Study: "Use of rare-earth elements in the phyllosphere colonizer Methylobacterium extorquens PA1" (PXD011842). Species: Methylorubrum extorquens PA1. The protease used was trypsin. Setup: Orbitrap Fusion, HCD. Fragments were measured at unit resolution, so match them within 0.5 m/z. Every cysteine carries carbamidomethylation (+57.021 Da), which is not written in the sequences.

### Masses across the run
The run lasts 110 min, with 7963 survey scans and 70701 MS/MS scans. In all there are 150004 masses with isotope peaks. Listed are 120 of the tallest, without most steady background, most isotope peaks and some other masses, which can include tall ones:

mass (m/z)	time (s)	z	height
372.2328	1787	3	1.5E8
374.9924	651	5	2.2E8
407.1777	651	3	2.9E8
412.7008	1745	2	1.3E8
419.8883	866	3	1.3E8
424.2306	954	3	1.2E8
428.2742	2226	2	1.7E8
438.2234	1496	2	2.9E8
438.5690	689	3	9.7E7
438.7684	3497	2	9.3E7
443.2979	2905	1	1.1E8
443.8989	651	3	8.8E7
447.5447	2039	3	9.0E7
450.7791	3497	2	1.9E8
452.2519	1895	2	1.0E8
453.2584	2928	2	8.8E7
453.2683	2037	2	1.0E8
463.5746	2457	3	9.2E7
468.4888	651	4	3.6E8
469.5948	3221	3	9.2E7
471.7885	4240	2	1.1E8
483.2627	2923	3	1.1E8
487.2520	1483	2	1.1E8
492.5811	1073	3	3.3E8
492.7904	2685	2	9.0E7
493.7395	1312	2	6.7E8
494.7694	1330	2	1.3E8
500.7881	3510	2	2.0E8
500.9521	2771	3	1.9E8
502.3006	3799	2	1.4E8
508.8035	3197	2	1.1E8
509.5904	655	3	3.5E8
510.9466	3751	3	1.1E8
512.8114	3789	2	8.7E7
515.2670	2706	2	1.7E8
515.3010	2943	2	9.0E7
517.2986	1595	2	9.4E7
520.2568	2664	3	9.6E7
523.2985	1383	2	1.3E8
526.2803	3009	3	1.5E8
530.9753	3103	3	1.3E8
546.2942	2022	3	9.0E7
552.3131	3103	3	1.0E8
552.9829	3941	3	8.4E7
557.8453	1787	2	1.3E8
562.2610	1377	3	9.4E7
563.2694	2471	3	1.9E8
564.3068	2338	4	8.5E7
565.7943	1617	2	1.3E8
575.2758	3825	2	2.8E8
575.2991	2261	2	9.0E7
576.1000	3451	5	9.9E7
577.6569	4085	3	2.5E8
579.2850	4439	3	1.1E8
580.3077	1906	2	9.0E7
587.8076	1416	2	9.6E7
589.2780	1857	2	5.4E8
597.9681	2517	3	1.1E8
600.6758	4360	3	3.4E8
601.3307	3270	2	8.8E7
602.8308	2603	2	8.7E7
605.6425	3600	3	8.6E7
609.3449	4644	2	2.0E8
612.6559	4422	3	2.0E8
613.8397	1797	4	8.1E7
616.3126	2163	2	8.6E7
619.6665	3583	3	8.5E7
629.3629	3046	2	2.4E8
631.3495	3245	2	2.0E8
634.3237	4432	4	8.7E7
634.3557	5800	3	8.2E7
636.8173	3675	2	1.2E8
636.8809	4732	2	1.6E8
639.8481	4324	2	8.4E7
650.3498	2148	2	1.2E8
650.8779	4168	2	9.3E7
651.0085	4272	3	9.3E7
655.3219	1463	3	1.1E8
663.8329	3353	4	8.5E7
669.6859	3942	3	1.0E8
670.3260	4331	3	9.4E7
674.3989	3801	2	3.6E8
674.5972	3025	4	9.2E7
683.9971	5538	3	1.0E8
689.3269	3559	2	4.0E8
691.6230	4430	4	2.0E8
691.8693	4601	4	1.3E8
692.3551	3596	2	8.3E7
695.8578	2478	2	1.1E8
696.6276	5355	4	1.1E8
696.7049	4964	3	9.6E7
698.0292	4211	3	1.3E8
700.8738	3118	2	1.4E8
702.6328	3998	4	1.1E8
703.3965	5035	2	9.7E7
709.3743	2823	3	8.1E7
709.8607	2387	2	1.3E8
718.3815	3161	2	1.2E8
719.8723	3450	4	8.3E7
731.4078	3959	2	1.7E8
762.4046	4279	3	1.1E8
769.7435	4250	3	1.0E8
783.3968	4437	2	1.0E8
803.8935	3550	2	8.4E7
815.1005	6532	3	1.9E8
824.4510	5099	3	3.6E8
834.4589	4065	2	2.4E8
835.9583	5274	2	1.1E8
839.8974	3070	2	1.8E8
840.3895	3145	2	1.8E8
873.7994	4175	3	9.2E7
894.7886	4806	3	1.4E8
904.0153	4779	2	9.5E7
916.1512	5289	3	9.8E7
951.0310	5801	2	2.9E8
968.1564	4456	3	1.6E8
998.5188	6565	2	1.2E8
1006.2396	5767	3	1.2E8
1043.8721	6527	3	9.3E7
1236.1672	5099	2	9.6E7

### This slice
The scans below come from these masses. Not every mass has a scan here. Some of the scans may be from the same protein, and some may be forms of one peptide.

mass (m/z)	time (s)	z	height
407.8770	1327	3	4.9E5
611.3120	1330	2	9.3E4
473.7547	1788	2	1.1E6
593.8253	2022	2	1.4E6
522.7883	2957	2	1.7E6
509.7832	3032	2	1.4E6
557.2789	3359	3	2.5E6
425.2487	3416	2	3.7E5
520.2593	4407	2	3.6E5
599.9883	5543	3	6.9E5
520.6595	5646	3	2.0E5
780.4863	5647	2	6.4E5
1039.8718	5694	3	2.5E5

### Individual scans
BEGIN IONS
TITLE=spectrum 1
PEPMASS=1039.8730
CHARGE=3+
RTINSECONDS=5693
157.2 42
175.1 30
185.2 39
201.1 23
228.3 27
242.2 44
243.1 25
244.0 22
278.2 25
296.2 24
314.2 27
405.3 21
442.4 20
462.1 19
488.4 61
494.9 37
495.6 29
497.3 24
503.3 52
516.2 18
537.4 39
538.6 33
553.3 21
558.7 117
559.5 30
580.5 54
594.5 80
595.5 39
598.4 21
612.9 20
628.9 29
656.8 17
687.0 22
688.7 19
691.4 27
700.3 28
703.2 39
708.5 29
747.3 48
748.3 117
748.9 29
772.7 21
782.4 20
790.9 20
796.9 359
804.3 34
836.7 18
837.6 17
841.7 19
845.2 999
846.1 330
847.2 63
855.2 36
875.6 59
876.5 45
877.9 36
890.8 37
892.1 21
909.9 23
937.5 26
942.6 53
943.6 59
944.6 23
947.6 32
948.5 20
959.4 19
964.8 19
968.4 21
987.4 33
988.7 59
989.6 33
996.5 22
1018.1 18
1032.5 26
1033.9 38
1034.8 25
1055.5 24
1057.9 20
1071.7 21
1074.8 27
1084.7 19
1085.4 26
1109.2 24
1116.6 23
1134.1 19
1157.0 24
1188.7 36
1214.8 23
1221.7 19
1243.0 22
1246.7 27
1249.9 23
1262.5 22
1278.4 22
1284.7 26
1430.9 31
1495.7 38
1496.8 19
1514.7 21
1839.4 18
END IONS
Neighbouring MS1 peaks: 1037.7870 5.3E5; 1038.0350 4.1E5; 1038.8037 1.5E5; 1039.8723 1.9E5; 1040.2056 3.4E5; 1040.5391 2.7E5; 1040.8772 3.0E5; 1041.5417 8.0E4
What each peak is:
- 175.1: y1
- 185.2: b2
- 242.2: b3
- 494.9: b10(2+)
- 558.7: b11(2+)
- 594.5: b12(2+)
- 748.3: y14(2+)
- 796.9: y15(2+)
- 845.2: y16(2+)
- 875.6: b9
- 942.6: y9
- 988.7: b10
- 989.6: b10 iso1
- 1055.5: y10
- 1116.6: b11
- 1284.7: y12
Sequence: ALGGYKDAVIQALEPPPIDNLGNASGFSFR
Conf.: 98%

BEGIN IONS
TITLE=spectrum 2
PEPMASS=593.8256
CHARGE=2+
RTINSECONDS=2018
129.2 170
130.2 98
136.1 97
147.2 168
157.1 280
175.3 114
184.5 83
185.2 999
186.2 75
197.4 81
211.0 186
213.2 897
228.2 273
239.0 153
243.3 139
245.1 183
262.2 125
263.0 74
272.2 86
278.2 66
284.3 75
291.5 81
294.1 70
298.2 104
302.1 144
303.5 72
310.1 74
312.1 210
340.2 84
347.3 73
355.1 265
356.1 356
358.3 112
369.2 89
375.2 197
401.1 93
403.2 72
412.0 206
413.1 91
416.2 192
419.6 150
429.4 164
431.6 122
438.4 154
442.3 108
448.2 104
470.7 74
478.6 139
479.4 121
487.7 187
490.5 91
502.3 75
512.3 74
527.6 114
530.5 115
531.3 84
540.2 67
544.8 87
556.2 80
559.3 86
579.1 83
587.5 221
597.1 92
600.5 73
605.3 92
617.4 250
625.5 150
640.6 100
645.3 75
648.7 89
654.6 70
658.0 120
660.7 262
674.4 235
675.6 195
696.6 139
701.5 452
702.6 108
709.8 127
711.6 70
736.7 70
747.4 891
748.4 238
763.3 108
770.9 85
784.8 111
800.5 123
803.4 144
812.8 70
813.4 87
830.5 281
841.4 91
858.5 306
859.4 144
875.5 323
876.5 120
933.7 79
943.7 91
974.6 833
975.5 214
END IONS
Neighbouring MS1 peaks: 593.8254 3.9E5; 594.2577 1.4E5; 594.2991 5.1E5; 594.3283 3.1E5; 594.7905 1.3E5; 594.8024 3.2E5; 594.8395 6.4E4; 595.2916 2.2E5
What each peak is:
- 175.3: y1
- 185.2: a2
- 213.2: b2
- 284.3: a3
- 294.1: b3-18
- 303.5: y2
- 312.1: b3
- 416.2: y3
- 438.4: y7(2+)
- 747.4: y6
- 748.4: y6 iso1
- 858.5: y7-17
- 859.4: y7-17 iso1
- 875.5: y7
- 876.5: y7 iso1
- 974.6: y8
- 975.5: y8 iso1
Sequence: VIVQSEDLQR
Conf.: 99%

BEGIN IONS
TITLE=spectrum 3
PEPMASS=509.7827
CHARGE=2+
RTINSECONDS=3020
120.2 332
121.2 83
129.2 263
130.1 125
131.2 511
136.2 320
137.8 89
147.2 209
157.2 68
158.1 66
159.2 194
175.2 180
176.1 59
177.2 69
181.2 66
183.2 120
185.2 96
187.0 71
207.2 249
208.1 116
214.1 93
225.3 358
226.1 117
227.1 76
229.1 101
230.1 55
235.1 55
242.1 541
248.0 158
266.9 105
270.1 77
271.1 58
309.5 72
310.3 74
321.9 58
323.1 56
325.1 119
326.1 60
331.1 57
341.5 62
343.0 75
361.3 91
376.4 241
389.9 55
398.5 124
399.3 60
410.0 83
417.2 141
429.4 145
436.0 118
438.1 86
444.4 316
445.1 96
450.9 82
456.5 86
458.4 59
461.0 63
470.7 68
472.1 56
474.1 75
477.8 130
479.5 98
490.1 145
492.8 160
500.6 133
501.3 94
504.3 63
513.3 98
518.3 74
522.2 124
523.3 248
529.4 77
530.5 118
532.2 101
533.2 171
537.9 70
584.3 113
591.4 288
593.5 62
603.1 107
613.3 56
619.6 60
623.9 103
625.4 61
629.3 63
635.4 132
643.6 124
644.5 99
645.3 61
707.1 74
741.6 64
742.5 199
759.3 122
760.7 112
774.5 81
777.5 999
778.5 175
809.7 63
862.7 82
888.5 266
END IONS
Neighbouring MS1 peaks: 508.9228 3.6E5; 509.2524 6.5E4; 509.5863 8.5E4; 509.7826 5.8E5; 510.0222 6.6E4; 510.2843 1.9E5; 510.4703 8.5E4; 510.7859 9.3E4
What each peak is:
- 129.2: y1-18
- 147.2: y1
- 159.2: immonium W
- 214.1: a2
- 225.3: b2-17
- 242.1: b2
- 248.0: y2
- 361.3: y3
- 444.4: y7-18(2+)
- 490.1: y4
- 529.4: b4
- 591.4: y5
- 777.5: y6
- 778.5: y6 iso1
Sequence: LQWTEITK
Conf.: 99%

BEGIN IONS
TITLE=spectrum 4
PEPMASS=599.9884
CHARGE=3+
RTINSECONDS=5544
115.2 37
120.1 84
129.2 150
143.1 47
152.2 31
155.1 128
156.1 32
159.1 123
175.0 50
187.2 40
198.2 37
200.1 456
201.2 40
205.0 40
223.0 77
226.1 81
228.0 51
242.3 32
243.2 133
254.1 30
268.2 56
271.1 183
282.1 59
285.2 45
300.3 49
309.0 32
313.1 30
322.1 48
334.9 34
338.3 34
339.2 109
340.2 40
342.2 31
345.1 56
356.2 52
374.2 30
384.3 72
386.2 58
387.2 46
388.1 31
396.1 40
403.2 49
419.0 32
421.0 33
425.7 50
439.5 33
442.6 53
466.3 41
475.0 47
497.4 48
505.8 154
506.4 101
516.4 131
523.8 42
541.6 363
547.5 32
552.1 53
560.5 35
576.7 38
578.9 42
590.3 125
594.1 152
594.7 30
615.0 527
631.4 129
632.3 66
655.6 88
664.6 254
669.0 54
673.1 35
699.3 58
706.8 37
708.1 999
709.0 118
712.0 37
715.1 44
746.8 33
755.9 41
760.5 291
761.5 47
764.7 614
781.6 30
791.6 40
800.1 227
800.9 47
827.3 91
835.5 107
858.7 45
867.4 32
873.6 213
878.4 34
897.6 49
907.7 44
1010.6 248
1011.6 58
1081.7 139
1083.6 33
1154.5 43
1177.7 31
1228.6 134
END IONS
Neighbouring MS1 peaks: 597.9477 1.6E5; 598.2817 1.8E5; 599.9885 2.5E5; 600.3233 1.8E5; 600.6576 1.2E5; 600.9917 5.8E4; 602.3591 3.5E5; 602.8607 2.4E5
What each peak is:
- 120.1: immonium F
- 129.2: b2
- 200.1: b3
- 243.2: a4
- 271.1: b4
- 384.3: b5
- 505.8: y8(2+)
- 516.4: y4
- 541.6: y9(2+)
- 594.1: parent-18(3+)
- 615.0: y10(2+)
- 631.4: y5
- 632.3: y5 iso1
- 655.6: y11-18(2+)
- 664.6: y11(2+)
- 708.1: y12(2+)
- 760.5: y6
- 761.5: y6 iso1
- 764.7: y13(2+)
- 800.1: y14(2+)
- 835.5: y15(2+)
- 873.6: y7
- 1010.6: y8
- 1011.6: y8 iso1
- 1081.7: y9
- 1228.6: y10
Sequence: GAAALSVFAHLEDLVER
Conf.: 99%

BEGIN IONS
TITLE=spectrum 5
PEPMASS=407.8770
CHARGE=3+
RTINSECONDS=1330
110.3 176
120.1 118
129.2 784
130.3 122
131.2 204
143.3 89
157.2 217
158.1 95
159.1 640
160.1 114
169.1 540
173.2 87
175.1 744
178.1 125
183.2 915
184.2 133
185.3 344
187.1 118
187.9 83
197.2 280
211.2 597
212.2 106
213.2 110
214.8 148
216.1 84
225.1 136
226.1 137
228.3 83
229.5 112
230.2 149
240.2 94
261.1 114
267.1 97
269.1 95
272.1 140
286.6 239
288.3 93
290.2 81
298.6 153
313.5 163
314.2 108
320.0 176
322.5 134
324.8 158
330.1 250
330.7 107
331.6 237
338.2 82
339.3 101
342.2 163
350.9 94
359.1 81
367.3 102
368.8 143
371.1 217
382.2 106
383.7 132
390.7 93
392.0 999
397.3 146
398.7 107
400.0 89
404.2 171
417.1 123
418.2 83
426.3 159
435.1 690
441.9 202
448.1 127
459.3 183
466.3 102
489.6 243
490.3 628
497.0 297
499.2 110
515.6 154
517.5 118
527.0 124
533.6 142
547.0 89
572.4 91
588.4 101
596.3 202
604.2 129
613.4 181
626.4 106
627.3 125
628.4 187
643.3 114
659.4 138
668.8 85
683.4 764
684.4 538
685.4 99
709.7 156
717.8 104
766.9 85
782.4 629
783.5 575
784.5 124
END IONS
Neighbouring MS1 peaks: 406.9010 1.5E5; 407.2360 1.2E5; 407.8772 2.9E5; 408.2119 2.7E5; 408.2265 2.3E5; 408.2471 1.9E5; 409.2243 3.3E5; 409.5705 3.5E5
What each peak is:
- 159.1: b2
- 175.1: y1
- 230.2: b3
- 342.2: y6(2+)
- 392.0: y7(2+)
- 466.3: y4
- 497.0: y9(2+)
- 596.3: b7
- 626.4: y5
- 683.4: y6
- 782.4: y7
Sequence: TGAPIVGCGPHR
Conf.: 99%

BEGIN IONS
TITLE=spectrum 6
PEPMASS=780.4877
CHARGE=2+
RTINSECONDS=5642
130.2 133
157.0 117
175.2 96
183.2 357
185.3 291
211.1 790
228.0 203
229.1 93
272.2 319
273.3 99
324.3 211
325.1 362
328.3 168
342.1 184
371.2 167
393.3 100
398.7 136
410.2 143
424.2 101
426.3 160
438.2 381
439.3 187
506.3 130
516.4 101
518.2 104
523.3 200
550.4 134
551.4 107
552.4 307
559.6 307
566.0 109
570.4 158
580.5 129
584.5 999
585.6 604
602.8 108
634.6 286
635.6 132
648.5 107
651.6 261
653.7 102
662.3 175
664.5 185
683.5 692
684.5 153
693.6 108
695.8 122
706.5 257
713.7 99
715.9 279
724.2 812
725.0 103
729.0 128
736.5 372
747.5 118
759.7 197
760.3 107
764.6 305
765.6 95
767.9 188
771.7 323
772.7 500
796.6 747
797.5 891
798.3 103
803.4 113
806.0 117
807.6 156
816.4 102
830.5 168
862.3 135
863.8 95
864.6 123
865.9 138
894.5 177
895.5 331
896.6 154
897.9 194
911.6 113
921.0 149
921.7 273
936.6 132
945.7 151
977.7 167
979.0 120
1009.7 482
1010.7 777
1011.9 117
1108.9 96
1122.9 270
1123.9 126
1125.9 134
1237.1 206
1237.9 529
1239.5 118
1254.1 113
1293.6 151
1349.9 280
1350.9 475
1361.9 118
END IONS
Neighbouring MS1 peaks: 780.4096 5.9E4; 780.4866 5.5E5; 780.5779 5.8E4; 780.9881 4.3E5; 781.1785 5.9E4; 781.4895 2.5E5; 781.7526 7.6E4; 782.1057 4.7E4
What each peak is:
- 175.2: y1
- 183.2: a2
- 211.1: b2
- 272.2: y2
- 324.3: b3
- 371.2: y3
- 551.4: b5
- 584.5: y6
- 648.5: b6-17
- 683.5: y7
- 684.5: y7 iso1
- 724.2: y14(2+)
- 747.5: b7-17
- 764.6: b7
- 765.6: b7 iso1
- 771.7: parent-18(2+)
- 796.6: y8
- 895.5: y9
- 896.6: y9 iso1
- 1009.7: y10
- 1122.9: y11
- 1123.9: y11 iso1
- 1349.9: y13
Sequence: IPLNLNVLVGGVVPR
Conf.: 99%

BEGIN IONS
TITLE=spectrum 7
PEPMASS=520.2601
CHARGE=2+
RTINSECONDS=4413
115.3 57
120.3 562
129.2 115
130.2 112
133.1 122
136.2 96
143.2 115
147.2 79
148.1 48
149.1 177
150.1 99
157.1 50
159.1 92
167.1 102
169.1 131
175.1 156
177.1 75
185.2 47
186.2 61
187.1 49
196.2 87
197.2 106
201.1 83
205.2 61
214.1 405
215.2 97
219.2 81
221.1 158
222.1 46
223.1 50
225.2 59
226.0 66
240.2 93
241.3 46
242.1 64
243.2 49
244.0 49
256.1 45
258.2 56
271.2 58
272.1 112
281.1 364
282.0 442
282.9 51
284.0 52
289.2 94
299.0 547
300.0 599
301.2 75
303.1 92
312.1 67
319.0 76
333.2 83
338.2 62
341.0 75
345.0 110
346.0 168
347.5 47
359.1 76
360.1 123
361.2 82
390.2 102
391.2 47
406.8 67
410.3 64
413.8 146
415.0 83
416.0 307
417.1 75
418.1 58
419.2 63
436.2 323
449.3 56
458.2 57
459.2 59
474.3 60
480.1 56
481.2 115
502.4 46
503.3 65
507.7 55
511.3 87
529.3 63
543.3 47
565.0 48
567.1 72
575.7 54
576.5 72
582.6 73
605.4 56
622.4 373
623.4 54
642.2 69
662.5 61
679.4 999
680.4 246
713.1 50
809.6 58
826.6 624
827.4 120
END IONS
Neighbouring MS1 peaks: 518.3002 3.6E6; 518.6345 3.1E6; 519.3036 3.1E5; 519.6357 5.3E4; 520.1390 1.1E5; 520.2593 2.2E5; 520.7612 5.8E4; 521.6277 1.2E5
What each peak is:
- 120.3: immonium F
- 157.1: y1-18
- 159.1: immonium W
- 175.1: y1
- 186.2: a3
- 196.2: b3-18
- 214.1: b3
- 271.2: y2-18
- 272.1: y2-17
- 289.2: y2
- 413.8: y6(2+)
- 419.2: y3-17
- 436.2: y3
- 511.3: parent-18(2+)
- 622.4: y4
- 623.4: y4 iso1
- 679.4: y5
- 680.4: y5 iso1
- 826.6: y6
- 827.4: y6 iso1
Sequence: GGVFGWFNR
Conf.: 99%

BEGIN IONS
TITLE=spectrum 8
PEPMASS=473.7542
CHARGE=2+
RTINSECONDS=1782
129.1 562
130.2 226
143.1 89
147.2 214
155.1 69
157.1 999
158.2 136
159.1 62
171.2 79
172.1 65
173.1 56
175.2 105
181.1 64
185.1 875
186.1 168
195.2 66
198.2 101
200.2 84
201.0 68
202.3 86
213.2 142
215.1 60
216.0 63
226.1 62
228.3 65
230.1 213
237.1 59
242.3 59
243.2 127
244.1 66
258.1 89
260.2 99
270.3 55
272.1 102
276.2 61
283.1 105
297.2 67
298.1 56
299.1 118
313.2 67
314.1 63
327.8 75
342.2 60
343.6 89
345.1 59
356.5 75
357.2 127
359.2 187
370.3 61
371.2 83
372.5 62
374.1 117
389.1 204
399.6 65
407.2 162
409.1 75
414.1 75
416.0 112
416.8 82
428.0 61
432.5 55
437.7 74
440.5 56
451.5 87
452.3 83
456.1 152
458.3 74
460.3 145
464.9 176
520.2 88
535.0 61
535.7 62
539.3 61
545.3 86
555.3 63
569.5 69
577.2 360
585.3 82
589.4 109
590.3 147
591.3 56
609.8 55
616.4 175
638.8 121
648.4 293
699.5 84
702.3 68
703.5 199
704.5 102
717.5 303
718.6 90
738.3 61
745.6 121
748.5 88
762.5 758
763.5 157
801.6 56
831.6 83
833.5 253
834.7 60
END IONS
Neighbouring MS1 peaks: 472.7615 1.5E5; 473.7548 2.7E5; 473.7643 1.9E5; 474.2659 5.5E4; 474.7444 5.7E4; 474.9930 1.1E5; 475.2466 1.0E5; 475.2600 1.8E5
What each peak is:
- 129.1: y1-18
- 147.2: y1
- 157.1: a2
- 185.1: b2
- 276.2: y2
- 299.1: b3
- 370.3: b4
- 464.9: parent-18(2+)
- 577.2: y5
- 648.4: y6
- 762.5: y7
- 763.5: y7 iso1
- 833.5: y8
- 834.7: y8 iso1
Sequence: LANAGMLEK
Conf.: 99%

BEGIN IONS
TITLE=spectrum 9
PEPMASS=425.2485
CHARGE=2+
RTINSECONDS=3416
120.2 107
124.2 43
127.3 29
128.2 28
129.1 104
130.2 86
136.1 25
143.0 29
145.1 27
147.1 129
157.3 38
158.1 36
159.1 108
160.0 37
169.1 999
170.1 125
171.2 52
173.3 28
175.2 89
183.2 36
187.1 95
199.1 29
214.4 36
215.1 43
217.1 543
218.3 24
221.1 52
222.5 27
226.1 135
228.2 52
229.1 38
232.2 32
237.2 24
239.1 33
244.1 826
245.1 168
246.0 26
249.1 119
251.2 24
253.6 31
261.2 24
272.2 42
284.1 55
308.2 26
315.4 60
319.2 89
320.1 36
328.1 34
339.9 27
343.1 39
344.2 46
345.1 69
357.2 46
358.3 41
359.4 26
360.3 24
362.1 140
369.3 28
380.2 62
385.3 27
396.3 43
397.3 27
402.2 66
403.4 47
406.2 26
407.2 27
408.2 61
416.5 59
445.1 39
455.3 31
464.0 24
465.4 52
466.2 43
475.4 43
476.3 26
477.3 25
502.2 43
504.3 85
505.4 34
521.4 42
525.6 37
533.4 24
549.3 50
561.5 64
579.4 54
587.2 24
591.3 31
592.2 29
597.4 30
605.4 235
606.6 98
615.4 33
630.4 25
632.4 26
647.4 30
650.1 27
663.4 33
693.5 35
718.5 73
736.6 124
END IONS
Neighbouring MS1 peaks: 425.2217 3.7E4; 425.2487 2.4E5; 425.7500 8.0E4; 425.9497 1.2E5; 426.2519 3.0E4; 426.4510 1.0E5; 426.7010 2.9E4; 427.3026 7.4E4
What each peak is:
- 120.2: immonium F
- 129.1: y1-18
- 147.1: y1
- 217.1: a2
- 226.1: y2-18
- 244.1: y2
- 357.2: y3
- 504.3: y4
- 505.4: y4 iso1
- 605.4: y5
- 736.6: y6
Sequence: LMTFLPK
Conf.: 99%

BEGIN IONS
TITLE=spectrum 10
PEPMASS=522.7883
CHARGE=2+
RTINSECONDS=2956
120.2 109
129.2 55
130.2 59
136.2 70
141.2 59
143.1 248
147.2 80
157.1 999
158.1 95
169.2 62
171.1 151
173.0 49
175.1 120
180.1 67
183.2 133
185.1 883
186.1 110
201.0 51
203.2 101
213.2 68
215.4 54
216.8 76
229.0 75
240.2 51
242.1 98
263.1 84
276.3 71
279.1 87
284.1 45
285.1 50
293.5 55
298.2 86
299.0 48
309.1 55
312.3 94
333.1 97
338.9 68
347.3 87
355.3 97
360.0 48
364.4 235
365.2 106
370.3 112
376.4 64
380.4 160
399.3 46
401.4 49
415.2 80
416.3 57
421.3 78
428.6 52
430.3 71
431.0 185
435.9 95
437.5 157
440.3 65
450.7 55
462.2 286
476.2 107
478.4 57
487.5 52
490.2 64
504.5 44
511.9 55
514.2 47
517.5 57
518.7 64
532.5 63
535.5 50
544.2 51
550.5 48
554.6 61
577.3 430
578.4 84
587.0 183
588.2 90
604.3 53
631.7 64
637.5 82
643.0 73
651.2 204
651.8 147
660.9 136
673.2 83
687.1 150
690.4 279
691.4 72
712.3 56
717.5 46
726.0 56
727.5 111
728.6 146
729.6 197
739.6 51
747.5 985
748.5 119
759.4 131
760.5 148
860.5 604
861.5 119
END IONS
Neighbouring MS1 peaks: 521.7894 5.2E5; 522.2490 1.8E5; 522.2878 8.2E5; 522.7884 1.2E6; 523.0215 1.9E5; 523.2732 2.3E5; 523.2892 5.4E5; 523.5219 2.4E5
What each peak is:
- 157.1: a2
- 175.1: y1
- 185.1: b2
- 276.3: y2
- 298.2: b3
- 333.1: y3
- 355.3: b4
- 431.0: y8(2+)
- 462.2: y4
- 577.3: y5
- 578.4: y5 iso1
- 690.4: y6
- 691.4: y6 iso1
- 747.5: y7
- 748.5: y7 iso1
- 860.5: y8
- 861.5: y8 iso1
Sequence: AILGLDEGTR
Conf.: 99%

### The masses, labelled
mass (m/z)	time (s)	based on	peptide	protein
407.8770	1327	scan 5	TGAPIVGCGPHR	MBL fold metallo-hydrolase (A0AAX3WBU5)
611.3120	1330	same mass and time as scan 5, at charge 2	TGAPIVGCGPHR	MBL fold metallo-hydrolase (A0AAX3WBU5)
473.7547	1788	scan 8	LANAGMLEK	parC
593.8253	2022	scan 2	VIVQSEDLQR	Efflux pump membrane transporter (A0AAX3WC17)
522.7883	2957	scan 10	AILGLDEGTR	parC
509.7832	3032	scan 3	LQWTEITK	parC
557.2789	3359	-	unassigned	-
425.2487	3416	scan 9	LMTFLPK	Efflux pump membrane transporter (A0AAX3WC17)
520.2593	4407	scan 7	GGVFGWFNR	Efflux pump membrane transporter (A0AAX3WC17)
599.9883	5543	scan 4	GAAALSVFAHLEDLVER	MBL fold metallo-hydrolase (A0AAX3WBU5)
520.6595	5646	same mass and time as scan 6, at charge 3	IPLNLNVLVGGVVPR	parC
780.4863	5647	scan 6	IPLNLNVLVGGVVPR	parC
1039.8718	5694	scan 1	ALGGYKDAVIQALEPPPIDNLGNASGFSFR	Efflux pump membrane transporter (A0AAX3WC17)

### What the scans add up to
- Scans 1, 2, 7 and 9: 4 peptides of Efflux pump membrane transporter (KEC54_18315, A0AAX3WC17, Methylorubrum extorquens). These scans cover residues 509-517, 650-679, 766-775 and 842-848 of its 1054 residues.
- Scans 3, 6, 8 and 10: 4 peptides of DNA topoisomerase 4 subunit A (parC, A0A1S1P850, Methylorubrum extorquens). These scans cover residues 335-349, 466-473, 636-645 and 716-724 of its 748 residues.
- Scans 4 and 5: 2 peptides of MBL fold metallo-hydrolase (KEC54_16195, A0AAX3WBU5, Methylorubrum extorquens). These scans cover residues 106-117 and 276-292 of its 310 residues.